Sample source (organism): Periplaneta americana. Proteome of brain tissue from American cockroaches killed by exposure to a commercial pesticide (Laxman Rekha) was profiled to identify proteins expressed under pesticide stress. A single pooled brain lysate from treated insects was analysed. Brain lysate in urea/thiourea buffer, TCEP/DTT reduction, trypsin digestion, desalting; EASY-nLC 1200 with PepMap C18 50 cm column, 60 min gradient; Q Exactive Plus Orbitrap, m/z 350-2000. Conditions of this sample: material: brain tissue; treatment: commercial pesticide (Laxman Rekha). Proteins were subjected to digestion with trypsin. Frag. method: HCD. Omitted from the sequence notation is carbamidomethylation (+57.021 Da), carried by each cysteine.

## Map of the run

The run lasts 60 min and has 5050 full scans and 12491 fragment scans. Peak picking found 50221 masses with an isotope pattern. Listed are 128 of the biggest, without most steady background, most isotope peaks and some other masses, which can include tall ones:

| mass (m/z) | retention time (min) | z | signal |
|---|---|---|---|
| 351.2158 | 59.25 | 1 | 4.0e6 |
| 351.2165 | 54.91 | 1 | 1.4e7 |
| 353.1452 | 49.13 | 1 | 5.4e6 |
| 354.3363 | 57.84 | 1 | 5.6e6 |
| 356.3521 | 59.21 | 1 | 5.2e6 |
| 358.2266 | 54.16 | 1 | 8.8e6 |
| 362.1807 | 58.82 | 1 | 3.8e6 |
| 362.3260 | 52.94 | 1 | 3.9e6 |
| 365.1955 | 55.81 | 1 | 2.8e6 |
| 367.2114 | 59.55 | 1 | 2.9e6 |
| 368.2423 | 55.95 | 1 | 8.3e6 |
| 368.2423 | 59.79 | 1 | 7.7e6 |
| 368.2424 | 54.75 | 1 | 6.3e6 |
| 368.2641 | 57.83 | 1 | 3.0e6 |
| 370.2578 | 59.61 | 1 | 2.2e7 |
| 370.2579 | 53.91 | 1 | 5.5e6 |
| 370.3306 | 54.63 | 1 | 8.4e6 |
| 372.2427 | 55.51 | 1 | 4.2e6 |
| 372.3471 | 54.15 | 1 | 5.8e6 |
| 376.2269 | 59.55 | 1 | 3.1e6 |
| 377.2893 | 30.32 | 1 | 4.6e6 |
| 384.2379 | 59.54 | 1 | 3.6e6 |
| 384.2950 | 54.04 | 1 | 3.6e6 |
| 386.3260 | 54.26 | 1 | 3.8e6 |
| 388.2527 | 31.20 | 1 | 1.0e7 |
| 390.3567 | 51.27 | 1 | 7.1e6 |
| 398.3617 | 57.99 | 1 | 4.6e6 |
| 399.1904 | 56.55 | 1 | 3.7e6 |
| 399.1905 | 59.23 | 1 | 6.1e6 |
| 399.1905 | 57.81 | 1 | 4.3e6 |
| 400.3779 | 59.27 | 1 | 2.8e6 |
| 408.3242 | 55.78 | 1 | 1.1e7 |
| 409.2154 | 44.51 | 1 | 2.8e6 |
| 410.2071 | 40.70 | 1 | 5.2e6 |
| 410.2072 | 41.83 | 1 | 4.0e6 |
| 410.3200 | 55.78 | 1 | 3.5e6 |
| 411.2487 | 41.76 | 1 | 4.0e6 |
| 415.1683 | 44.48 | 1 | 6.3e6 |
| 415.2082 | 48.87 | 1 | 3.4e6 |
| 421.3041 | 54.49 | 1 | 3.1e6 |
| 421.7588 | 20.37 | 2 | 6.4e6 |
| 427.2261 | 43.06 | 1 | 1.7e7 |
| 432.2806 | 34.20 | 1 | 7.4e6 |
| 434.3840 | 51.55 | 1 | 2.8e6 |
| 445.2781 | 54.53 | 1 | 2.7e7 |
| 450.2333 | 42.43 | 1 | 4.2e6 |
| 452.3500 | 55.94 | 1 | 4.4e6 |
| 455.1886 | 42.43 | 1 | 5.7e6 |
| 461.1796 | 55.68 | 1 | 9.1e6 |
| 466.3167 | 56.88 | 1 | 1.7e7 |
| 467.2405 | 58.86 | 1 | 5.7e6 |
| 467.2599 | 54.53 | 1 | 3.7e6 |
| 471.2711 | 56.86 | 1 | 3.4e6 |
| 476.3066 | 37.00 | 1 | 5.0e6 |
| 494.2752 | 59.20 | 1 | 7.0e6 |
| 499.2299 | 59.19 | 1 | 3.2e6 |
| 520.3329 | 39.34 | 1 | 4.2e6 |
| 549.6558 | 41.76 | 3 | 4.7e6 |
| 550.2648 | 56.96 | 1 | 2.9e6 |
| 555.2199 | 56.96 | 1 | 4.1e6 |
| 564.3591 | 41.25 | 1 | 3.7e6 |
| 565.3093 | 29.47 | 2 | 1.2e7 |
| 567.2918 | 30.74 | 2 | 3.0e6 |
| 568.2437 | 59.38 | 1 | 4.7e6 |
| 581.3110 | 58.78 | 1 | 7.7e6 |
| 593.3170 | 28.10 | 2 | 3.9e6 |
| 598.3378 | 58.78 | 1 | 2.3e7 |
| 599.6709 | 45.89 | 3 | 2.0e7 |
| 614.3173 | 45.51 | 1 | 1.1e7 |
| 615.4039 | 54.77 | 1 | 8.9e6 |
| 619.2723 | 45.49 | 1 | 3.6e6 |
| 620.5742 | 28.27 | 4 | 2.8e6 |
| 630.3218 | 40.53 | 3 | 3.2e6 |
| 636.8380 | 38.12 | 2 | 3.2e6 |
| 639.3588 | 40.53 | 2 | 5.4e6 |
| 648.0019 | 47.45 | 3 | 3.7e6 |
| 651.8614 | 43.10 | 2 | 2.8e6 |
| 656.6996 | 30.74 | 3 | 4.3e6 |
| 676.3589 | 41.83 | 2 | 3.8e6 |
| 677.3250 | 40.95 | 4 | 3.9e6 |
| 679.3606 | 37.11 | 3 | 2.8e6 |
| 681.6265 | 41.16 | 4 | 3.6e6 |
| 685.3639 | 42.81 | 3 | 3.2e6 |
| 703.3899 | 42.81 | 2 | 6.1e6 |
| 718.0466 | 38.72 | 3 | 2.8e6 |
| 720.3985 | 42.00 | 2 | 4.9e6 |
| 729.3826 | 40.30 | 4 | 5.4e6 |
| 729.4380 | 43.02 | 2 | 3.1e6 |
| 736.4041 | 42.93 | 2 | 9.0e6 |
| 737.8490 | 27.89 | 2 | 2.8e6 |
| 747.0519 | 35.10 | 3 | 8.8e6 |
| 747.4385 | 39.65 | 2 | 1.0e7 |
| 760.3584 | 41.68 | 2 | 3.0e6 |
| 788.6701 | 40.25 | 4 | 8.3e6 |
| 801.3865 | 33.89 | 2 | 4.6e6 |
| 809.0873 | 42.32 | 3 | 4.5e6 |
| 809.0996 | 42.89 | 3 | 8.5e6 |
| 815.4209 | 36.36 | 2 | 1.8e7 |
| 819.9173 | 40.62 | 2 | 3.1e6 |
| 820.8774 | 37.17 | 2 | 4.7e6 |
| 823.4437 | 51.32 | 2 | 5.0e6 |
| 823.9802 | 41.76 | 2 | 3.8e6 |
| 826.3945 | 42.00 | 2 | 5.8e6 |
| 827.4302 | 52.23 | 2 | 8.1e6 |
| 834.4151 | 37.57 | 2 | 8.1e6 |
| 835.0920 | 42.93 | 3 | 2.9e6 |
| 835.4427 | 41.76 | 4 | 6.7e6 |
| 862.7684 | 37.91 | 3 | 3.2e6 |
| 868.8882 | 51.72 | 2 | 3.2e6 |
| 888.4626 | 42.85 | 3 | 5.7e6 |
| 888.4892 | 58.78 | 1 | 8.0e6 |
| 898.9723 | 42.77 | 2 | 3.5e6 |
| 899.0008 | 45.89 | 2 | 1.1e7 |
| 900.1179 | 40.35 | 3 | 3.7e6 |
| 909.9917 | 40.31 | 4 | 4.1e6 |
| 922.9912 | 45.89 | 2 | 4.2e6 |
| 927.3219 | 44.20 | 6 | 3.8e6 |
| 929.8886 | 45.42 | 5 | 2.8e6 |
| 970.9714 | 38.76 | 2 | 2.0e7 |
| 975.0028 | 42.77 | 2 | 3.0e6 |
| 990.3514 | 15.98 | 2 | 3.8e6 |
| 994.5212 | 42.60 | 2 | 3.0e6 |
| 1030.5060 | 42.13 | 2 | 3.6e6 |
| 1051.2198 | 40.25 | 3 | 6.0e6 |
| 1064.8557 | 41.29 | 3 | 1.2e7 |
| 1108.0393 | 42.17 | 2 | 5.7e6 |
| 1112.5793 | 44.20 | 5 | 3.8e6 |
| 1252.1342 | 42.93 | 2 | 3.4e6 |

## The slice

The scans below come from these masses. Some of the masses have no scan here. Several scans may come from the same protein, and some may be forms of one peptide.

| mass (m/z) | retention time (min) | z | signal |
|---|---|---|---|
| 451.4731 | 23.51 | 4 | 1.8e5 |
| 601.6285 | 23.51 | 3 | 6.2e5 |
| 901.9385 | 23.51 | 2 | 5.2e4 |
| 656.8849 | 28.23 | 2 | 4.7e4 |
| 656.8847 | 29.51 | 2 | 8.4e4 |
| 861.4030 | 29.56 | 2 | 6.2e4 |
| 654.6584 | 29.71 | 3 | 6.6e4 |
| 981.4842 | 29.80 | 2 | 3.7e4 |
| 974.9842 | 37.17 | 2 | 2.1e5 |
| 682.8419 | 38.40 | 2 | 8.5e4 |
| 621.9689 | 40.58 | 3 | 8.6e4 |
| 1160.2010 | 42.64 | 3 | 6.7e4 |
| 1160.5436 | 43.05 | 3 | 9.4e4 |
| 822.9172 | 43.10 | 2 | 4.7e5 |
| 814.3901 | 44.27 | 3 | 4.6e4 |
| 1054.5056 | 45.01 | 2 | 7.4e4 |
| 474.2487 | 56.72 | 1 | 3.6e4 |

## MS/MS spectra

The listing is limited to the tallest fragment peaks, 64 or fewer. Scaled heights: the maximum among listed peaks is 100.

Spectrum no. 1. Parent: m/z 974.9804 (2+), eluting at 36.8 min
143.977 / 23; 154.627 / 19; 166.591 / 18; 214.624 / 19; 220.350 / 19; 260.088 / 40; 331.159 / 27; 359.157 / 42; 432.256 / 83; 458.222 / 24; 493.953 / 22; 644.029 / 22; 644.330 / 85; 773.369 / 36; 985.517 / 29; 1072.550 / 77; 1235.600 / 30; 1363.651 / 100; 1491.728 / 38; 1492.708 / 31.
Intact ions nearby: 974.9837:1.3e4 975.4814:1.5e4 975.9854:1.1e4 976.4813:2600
Best candidate: SGDVVQGAYSLVEPDGTVR
ID confidence: very likely
Labelled peaks: b(3) 260.088, a(4) 331.159, b(4) 359.157, y(4) 432.256, b(5) 458.222, y(6) 644.330, y(7) 773.369, y(9) 985.517, y(10) 1072.550, y(11) 1235.600, y(13) 1363.651, y(14) 1491.728

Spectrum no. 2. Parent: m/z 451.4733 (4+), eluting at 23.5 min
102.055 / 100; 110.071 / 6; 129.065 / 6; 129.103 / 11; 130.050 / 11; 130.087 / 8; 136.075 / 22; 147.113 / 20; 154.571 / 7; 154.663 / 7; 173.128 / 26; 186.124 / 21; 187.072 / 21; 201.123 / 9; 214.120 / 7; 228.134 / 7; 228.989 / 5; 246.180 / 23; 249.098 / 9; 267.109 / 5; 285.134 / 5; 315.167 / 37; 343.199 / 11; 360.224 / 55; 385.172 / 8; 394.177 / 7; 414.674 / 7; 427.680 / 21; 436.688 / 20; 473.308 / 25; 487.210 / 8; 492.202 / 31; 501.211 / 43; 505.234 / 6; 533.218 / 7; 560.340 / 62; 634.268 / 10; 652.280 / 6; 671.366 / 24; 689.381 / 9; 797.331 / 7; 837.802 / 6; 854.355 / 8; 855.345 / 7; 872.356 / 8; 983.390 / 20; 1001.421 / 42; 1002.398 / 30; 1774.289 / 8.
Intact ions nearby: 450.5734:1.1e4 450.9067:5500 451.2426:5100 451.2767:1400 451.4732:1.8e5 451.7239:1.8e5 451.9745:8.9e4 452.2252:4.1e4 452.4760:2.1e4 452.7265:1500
Best candidate: EHFHTYGEIESINVK
ID confidence: near certain
Labelled peaks: a(1) 102.055, imm(H) 110.071, y(1)-H2O 129.103, y(1)-NH3 130.087, imm(Y) 136.075, y(1) 147.113, int. SI-CO 173.128, int. NV-CO 186.124, int. GE 187.072, int. SI 201.123, int. NV 214.120, int. IN 228.134, y(2) 246.180, b(2)-H2O 249.098, b(2) 267.109, int. HF 285.134, int. SIN 315.167, y(3)-NH3 343.199, y(3) 360.224, b(7)-H2O²⁺ 427.680, b(7)²⁺ 436.688, y(4) 473.308, b(8)-H2O²⁺ 492.202, b(8)²⁺ 501.211, b(4)-H2O 533.218, y(5) 560.340, b(5)-H2O 634.268, b(5) 652.280, y(6)-H2O 671.366, y(6) 689.381, b(6)-H2O 797.331, b(7)-H2O 854.355, b(7) 872.356, b(8)-H2O 983.390, b(8) 1001.421

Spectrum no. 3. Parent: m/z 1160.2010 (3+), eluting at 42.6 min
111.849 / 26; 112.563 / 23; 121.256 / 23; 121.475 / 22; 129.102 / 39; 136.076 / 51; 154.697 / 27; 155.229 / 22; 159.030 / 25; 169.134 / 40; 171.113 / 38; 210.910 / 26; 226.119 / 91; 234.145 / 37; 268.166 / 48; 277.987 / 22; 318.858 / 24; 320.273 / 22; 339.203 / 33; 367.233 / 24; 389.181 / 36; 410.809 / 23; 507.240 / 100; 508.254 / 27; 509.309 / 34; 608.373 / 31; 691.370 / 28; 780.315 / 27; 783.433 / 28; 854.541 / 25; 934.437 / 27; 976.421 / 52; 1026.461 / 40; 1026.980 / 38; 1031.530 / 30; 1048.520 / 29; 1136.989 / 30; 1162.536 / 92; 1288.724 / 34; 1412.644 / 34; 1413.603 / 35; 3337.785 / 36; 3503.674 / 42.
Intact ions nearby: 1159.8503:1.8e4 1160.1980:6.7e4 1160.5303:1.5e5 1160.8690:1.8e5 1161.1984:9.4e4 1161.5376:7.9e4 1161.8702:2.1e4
Best candidate: VAAPVAVDTDYDPNPQYSYSYDIQDALTGDSK
ID confidence: very likely
Labelled peaks: y(1)-H2O 129.102, imm(Y) 136.076, b(2) 171.113, y(2) 234.145, int. APV 268.166, b(4) 339.203, int. PVAV 367.233, int. PQY 389.181, y(5) 507.240, b(6) 509.309, b(7) 608.373, y(7) 691.370, y(9) 934.437, y(11) 1162.536, y(13) 1412.644

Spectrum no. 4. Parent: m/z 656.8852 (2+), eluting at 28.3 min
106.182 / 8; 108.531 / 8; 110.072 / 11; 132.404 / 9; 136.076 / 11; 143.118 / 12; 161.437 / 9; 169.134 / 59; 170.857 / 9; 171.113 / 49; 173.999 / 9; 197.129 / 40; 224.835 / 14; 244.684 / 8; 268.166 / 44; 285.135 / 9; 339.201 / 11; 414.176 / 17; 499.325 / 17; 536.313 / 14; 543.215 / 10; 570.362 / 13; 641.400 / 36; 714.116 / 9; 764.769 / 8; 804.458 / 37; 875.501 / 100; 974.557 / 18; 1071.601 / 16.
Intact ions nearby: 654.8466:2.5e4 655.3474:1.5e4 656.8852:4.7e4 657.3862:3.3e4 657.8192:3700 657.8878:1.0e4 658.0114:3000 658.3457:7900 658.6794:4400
Best candidate: VAAPVAYAAPAIAK
ID confidence: near certain
Labelled peaks: imm(Y) 136.076, a(2) 143.118, int. PV-CO 169.134, b(2) 171.113, int. PV 197.129, int. APV 268.166, b(4) 339.201, y(5) 499.325, y(11)²⁺ 536.313, y(6) 570.362, y(7) 641.400, y(8) 804.458, y(9) 875.501, y(10) 974.557

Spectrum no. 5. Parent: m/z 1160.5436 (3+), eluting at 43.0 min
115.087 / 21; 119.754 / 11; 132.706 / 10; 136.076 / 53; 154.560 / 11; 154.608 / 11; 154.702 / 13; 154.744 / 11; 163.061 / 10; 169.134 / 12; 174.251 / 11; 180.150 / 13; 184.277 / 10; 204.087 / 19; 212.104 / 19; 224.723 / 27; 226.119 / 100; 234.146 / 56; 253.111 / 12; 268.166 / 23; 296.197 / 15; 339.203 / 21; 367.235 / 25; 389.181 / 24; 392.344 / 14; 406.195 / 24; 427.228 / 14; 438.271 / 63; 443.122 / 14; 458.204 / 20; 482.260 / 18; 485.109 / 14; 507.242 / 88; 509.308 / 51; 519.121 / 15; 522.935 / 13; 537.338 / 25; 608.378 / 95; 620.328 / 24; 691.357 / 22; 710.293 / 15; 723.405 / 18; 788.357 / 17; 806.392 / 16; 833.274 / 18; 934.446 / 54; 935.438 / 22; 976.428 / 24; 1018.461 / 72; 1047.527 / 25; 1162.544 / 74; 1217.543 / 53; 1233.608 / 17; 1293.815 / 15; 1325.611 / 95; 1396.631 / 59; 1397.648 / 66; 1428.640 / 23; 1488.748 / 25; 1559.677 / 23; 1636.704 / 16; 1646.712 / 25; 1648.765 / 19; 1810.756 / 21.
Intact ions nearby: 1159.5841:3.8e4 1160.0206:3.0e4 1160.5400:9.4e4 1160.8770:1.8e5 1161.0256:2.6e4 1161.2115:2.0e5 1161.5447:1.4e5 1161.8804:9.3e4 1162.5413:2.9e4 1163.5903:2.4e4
Best candidate: VAAPVAVDTDYDPNPQYSYSYDIQDALTGDSK selected as M+1
ID confidence: very likely
Labelled peaks: imm(Y) 136.076, int. PN 212.104, int. PQ 226.119, y(2) 234.146, int. APV 268.166, b(4) 339.203, int. PVAV 367.235, int. PQY 389.181, y(4) 406.195, b(5) 438.271, int. PVAVD 482.260, y(5) 507.242, b(6) 509.308, b(7) 608.378, y(6) 620.328, y(7) 691.357, b(8) 723.405, y(14)²⁺ 788.357, y(8) 806.392, y(9) 934.446, y(10) 1047.527, y(11) 1162.544, y(12) 1325.611, b(14) 1428.640

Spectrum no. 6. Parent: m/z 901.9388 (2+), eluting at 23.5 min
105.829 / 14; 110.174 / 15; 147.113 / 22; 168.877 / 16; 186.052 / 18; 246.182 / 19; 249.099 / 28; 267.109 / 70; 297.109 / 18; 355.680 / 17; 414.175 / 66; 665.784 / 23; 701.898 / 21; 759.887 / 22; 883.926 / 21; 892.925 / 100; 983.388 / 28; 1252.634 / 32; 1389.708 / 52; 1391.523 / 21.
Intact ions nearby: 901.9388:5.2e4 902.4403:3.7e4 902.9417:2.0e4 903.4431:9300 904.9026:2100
The same neutral mass as scan 2, in a different charge state and at about the same time. Recurring here: scan 2's b(2), y(1) and y(2).
Best candidate: EHFHTYGEIESINVK
ID confidence: very likely
Labelled peaks: y(1) 147.113, y(2) 246.182, b(2)-H2O 249.099, b(2) 267.109, b(3) 414.175, b(11)²⁺ 665.784, y(13)-H2O²⁺ 759.887, precursor-H2O²⁺ 892.925, b(8)-H2O 983.388, y(11) 1252.634, y(12) 1389.708

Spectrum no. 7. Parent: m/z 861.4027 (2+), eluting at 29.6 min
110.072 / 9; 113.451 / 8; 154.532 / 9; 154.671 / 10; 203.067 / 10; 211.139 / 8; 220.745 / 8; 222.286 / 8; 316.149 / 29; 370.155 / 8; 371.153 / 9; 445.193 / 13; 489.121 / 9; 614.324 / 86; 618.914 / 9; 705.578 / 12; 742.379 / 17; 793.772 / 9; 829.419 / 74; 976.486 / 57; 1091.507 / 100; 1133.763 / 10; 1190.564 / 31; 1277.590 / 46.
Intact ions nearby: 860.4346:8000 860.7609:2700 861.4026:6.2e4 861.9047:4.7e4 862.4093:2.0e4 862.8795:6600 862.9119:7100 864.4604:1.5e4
Best candidate: SDIESVDFSQPEAAAR
ID confidence: near certain
Labelled peaks: b(2) 203.067, b(3) 316.149, b(4) 445.193, y(6) 614.324, y(7) 742.379, y(8) 829.419, y(9) 976.486, y(10) 1091.507, y(11) 1190.564, y(12) 1277.590

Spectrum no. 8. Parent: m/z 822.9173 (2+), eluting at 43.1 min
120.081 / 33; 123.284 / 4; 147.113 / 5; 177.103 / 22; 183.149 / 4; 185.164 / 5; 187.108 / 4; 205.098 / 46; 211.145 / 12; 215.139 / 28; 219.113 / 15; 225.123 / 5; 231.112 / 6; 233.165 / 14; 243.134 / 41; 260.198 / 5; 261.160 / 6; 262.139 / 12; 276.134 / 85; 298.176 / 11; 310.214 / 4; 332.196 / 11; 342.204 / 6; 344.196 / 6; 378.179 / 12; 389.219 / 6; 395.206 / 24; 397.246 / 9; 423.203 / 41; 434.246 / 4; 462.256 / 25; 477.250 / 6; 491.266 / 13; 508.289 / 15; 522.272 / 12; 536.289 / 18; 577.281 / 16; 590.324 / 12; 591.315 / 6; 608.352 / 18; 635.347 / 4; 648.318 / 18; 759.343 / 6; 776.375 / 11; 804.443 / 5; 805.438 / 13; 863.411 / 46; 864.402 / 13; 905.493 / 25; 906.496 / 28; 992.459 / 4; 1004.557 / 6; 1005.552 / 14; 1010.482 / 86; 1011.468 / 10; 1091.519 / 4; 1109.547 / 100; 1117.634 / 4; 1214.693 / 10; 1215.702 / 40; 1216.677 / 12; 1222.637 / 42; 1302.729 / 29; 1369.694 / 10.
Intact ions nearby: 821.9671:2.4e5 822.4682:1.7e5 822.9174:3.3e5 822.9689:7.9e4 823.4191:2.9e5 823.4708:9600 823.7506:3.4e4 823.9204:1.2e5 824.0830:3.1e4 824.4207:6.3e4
Best candidate: GFAFIVFSQADSIDK
ID confidence: near certain
Labelled peaks: imm(F) 120.081, y(1) 147.113, a(2) 177.103, b(2) 205.098, int. FA 219.113, int. FI-CO 233.165, int. FI 261.160, y(2) 262.139, b(3) 276.134, int. AFI 332.196, a(4) 395.206, b(4) 423.203, y(4) 462.256, a(5) 508.289, b(5) 536.289, y(5) 577.281, b(6) 635.347, y(6) 648.318, y(7)-NH3 759.343, y(7) 776.375, y(8) 863.411, y(9)-H2O 992.459, y(9) 1010.482, y(10)-H2O 1091.519, y(10) 1109.547, y(11) 1222.637, y(12) 1369.694

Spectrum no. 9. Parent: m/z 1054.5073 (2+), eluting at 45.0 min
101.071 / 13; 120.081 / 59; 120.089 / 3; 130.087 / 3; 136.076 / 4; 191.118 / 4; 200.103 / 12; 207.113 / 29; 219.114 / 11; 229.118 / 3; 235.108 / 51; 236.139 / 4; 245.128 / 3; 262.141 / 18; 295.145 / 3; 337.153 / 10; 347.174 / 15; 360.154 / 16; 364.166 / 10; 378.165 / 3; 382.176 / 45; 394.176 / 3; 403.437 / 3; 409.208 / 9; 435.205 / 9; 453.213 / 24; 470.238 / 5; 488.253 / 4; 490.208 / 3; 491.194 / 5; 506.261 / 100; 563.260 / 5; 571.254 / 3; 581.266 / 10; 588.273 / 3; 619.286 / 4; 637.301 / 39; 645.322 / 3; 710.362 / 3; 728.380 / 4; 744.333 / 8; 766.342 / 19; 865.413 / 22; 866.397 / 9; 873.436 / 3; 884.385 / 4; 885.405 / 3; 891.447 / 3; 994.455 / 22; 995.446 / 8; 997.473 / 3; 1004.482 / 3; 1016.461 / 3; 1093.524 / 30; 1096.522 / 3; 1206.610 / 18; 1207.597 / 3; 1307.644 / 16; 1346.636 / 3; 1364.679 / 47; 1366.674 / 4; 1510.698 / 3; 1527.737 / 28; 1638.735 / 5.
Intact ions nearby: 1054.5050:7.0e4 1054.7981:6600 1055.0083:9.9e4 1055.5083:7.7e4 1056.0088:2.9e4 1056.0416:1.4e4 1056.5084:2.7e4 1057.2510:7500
Best candidate: SFFAQYGTIVEVEMPFDK
ID confidence: near certain
Labelled peaks: imm(Q) 101.071, imm(F) 120.081, y(1)-NH3 130.087, imm(Y) 136.076, int. FA-CO 191.118, int. AQ 200.103, a(2) 207.113, int. FA 219.114, int. VE 229.118, b(2) 235.108, int. PF 245.128, y(2) 262.141, int. FF 295.145, int. FAQ 347.174, int. PFD 360.154, b(3)-H2O 364.166, b(3) 382.176, y(3) 409.208, b(4)-H2O 435.205, b(4) 453.213, y(4)-H2O 488.253, int. MPFD 491.194, y(4) 506.261, b(5)-H2O 563.260, b(5) 581.266, y(5)-H2O 619.286, y(5) 637.301, y(11)-H2O²⁺ 645.322, b(6) 744.333, y(6) 766.342, y(7) 865.413, b(8)-H2O 884.385, y(8) 994.455, b(9)-H2O 997.473, y(9) 1093.524, y(10) 1206.610, y(11) 1307.644, y(12) 1364.679, y(13) 1527.737

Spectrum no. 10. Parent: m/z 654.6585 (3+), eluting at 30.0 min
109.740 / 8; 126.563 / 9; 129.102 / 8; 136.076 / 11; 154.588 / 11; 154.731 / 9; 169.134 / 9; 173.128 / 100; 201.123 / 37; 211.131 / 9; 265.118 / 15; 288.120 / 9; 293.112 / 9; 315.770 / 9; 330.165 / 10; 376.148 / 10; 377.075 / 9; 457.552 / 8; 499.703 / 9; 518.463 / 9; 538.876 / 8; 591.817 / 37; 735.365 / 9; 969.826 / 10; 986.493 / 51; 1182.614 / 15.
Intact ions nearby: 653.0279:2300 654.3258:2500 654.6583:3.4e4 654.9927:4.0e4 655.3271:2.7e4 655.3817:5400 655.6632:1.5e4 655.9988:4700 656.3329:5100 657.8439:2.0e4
Best candidate: TVEYTADPVN(+0.98)GFNAVVHK
ID confidence: likely
Alternative assignments: TVEYTADPVNGFN(+0.98)AVVHK [long shot]
Same sequence; the site is what is uncertain.
Labelled peaks for the first candidate: y(1)-H2O 129.102, imm(Y) 136.076, a(2) 173.128, b(2) 201.123, int. YT 265.118, int. EY 293.112, b(3) 330.165, y(11)²⁺ 591.817, y(14)²⁺ 735.365, y(9) 986.493, y(11) 1182.614

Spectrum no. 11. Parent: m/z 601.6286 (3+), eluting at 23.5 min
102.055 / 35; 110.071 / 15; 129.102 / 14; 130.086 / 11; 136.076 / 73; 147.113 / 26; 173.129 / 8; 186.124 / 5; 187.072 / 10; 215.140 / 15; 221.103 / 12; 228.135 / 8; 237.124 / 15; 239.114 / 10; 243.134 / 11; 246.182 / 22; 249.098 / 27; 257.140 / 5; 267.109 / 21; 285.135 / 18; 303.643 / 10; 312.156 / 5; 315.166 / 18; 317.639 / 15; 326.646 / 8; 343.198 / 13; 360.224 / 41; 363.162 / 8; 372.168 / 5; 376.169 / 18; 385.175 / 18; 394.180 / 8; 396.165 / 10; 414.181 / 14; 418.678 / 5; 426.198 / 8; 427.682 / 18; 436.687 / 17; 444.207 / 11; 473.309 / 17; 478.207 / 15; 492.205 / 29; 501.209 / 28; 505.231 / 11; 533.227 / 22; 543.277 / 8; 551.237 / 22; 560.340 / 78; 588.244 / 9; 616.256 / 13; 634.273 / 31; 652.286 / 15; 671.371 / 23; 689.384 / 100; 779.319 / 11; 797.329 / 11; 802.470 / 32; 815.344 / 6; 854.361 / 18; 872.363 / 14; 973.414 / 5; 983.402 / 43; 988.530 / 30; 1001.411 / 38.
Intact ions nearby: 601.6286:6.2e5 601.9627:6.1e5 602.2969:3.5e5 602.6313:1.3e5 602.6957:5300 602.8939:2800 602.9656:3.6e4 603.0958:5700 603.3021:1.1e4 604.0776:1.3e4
Same neutral mass as scan 2, in a different charge state and at about the same time. The peaks in common include scan 2's b(8), b(8)²⁺, y(1), y(2), y(3), y(4), y(5) and y(6).
Best candidate: EHFHTYGEIESINVK
ID confidence: near certain
Labelled peaks: a(1) 102.055, imm(H) 110.071, y(1)-H2O 129.102, y(1)-NH3 130.086, imm(Y) 136.076, y(1) 147.113, int. GE 187.072, int. EI-CO 215.140, int. IN 228.135, a(2) 239.114, int. EI 243.134, y(2) 246.182, b(2)-H2O 249.098, int. HF-CO 257.140, b(2) 267.109, int. HF 285.135, int. SIN 315.166, b(5)-H2O²⁺ 317.639, b(5)²⁺ 326.646, y(3)-NH3 343.198, y(3) 360.224, b(3)-H2O 396.165, b(3) 414.181, b(7)-H2O²⁺ 427.682, b(7)²⁺ 436.687, int. ESIN 444.207, y(4) 473.309, b(8)-H2O²⁺ 492.205, b(8)²⁺ 501.209, b(4)-H2O 533.227, b(4) 551.237, y(5) 560.340, b(5)-H2O 634.273, b(5) 652.286, y(6)-H2O 671.371, y(6) 689.384, y(7) 802.470, b(6) 815.344, b(7)-H2O 854.361, b(7) 872.363, a(8) 973.414, b(8)-H2O 983.402, y(9) 988.530, b(8) 1001.411

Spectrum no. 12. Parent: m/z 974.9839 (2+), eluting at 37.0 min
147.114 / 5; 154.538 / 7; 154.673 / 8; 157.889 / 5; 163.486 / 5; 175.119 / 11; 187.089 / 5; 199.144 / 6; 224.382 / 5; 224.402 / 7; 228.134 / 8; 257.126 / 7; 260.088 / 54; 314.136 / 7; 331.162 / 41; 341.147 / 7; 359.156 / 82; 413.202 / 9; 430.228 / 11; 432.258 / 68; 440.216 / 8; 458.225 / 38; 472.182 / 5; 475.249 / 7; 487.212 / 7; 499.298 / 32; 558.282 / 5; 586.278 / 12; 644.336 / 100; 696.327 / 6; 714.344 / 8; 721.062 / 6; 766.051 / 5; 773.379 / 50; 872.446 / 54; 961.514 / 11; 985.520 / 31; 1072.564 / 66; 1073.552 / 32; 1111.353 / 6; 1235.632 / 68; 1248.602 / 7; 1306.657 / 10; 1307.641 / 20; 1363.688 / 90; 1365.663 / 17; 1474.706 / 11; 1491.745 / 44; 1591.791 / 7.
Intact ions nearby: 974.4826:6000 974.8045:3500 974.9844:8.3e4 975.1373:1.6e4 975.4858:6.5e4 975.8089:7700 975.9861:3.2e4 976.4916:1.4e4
Same precursor as scan 1 and at about the same time. The peaks in common include that scan's b(3), b(4), b(5), y(4), y(6), y(7), y(10) and y(14).
Best candidate: SGDVVQGAYSLVEPDGTVR
ID confidence: near certain
Labelled peaks: y(1) 175.119, int. VV 199.144, int. VQ 228.134, int. QGA 257.126, b(3) 260.088, a(4) 331.162, b(4)-H2O 341.147, b(4) 359.156, a(5) 430.228, y(4) 432.258, b(5)-H2O 440.216, b(5) 458.225, b(6) 586.278, y(6) 644.336, b(8)-H2O 696.327, b(8) 714.344, y(7) 773.379, y(8) 872.446, y(10) 1072.564, y(11) 1235.632, y(12) 1306.657, y(13) 1363.688, y(14)-NH3 1474.706, y(14) 1491.745

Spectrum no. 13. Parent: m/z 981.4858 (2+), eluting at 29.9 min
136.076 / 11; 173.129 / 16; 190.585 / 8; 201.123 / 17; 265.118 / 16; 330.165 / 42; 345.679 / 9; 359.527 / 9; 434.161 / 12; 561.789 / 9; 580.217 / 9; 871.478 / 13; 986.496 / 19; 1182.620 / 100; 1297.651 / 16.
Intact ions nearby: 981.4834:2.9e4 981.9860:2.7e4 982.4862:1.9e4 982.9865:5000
Best candidate: TVEYTADPVN(+0.98)GFNAVVHK
ID confidence: very likely
Labelled peaks: imm(Y) 136.076, a(2) 173.129, b(2) 201.123, int. YT 265.118, b(3) 330.165, y(8) 871.478, y(9) 986.496, y(11) 1182.620, y(12) 1297.651

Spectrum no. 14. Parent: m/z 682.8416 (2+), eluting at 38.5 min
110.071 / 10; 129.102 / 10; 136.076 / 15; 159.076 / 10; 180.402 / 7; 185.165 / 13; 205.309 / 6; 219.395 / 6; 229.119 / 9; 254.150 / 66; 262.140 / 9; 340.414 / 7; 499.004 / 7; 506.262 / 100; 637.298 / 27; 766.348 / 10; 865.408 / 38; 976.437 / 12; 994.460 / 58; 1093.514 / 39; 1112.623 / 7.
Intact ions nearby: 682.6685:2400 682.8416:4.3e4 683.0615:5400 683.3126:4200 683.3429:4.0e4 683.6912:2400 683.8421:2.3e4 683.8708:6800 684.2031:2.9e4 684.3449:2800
Compared with scan 9, the neutral mass is about 743.33 Da lighter. Shared peaks include that scan's y(2), y(4), y(5), y(6), y(7), y(8) and y(9).
Best candidate: GTIVEVEMPFDK
ID confidence: near certain
Labelled peaks: y(1)-H2O 129.102, b(2) 159.076, int. VE 229.119, b(3)-H2O 254.150, y(2) 262.140, y(4) 506.262, y(5) 637.298, y(6) 766.348, y(7) 865.408, y(8)-H2O 976.437, y(8) 994.460, y(9) 1093.514

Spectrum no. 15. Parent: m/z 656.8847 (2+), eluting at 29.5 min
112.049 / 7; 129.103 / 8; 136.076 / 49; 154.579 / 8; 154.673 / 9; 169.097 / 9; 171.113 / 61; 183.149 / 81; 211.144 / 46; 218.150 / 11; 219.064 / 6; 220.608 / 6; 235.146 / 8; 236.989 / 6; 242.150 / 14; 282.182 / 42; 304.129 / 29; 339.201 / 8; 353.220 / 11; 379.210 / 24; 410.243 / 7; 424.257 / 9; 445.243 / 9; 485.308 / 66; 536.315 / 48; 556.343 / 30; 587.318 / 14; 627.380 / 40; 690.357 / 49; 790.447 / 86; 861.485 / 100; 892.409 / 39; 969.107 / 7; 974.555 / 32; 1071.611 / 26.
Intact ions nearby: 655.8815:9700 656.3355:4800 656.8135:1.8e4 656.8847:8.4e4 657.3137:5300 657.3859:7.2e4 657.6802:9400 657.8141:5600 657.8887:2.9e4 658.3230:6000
Best candidate: VAAPLAYAAPAVAK
ID confidence: near certain
Labelled peaks: y(1)-H2O 129.103, imm(Y) 136.076, int. AP 169.097, b(2) 171.113, int. PL-CO 183.149, int. PL 211.144, y(2) 218.150, b(3) 242.150, int. APL 282.182, b(4) 339.201, int. AAPL 353.220, int. PLAY 445.243, y(5) 485.308, y(11)²⁺ 536.315, y(6) 556.343, int. PLAYAA 587.318, y(7) 627.380, y(8) 790.447, y(9) 861.485, y(10) 974.555, y(11) 1071.611

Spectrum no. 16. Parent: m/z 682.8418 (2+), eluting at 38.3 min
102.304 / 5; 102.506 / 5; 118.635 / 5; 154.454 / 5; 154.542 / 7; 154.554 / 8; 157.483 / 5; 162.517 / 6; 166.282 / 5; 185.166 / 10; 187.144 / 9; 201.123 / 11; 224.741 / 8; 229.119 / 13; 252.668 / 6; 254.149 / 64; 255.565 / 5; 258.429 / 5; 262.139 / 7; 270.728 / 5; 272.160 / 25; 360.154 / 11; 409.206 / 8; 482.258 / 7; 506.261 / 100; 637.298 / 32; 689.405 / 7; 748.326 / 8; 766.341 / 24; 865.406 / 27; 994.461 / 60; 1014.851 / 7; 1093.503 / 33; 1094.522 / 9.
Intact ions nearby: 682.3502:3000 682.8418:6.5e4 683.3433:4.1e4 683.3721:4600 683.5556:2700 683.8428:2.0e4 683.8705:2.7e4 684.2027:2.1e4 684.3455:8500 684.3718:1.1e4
The same precursor as scan 14 and at about the same time. Recurring here: that scan's y(2), y(4), y(5), y(6), y(7) and y(8).
Best candidate: GTIVEVEMPFDK
ID confidence: near certain
Labelled peaks: int. VE-CO 201.123, int. VE 229.119, b(3)-H2O 254.149, y(2) 262.139, b(3) 272.160, int. PFD 360.154, y(3) 409.206, b(5)-H2O 482.258, y(4) 506.261, y(5) 637.298, y(6)-H2O 748.326, y(6) 766.341, y(7) 865.406, y(8) 994.461

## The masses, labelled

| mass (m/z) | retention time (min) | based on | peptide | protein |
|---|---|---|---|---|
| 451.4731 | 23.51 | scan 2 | EHFHTYGEIESINVK | RRM domain-containing protein (A0ABQ8SL96) |
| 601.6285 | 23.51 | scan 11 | EHFHTYGEIESINVK | RRM domain-containing protein (A0ABQ8SL96) |
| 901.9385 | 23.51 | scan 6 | EHFHTYGEIESINVK | RRM domain-containing protein (A0ABQ8SL96) |
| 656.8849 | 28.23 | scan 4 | VAAPVAYAAPAIAK | ACP21 |
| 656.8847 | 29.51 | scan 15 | VAAPLAYAAPAVAK | ACP21 |
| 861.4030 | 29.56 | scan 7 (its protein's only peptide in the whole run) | SDIESVDFSQPEAAAR | Serpin domain-containing protein (A0ABQ8SBI2) (rests on one peptide) |
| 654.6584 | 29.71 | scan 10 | TVEYTADPVN(+0.98)GFNAVVHK (uncertain) | ACP21, if the peptide is right |
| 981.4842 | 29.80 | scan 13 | TVEYTADPVN(+0.98)GFNAVVHK | ACP21 |
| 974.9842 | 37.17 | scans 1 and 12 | SGDVVQGAYSLVEPDGTVR | ACP21 |
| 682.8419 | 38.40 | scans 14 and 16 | GTIVEVEMPFDK | RRM domain-containing protein (A0ABQ8SL96) |
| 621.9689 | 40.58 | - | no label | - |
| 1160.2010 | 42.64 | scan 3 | VAAPVAVDTDYDPNPQYSYSYDIQDALTGDSK | ACP21 |
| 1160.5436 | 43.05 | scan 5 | VAAPVAVDTDYDPNPQYSYSYDIQDALTGDSK selected as M+1 | ACP21 |
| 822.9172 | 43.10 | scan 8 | GFAFIVFSQADSIDK | RRM domain-containing protein (A0ABQ8SL96) |
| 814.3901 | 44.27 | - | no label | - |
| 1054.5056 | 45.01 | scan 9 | SFFAQYGTIVEVEMPFDK | RRM domain-containing protein (A0ABQ8SL96) |
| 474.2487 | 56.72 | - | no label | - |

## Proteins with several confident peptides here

- Scans 1, 3, 4, 5, 12, 13 and 15: 5 peptides of Cuticle protein 21 (ACP21, A0ABQ8TJH5). These scans cover residues 49-94, 101-137 and 147-160 of its 190 residues. Scan 10 may belong here too.
- Scans 2, 6, 8, 9, 11, 14 and 16: 4 peptides of RRM domain-containing protein (ANN_23339, A0ABQ8SL96). These scans cover residues 4-18, 28-42 and 84-101 of its 143 residues.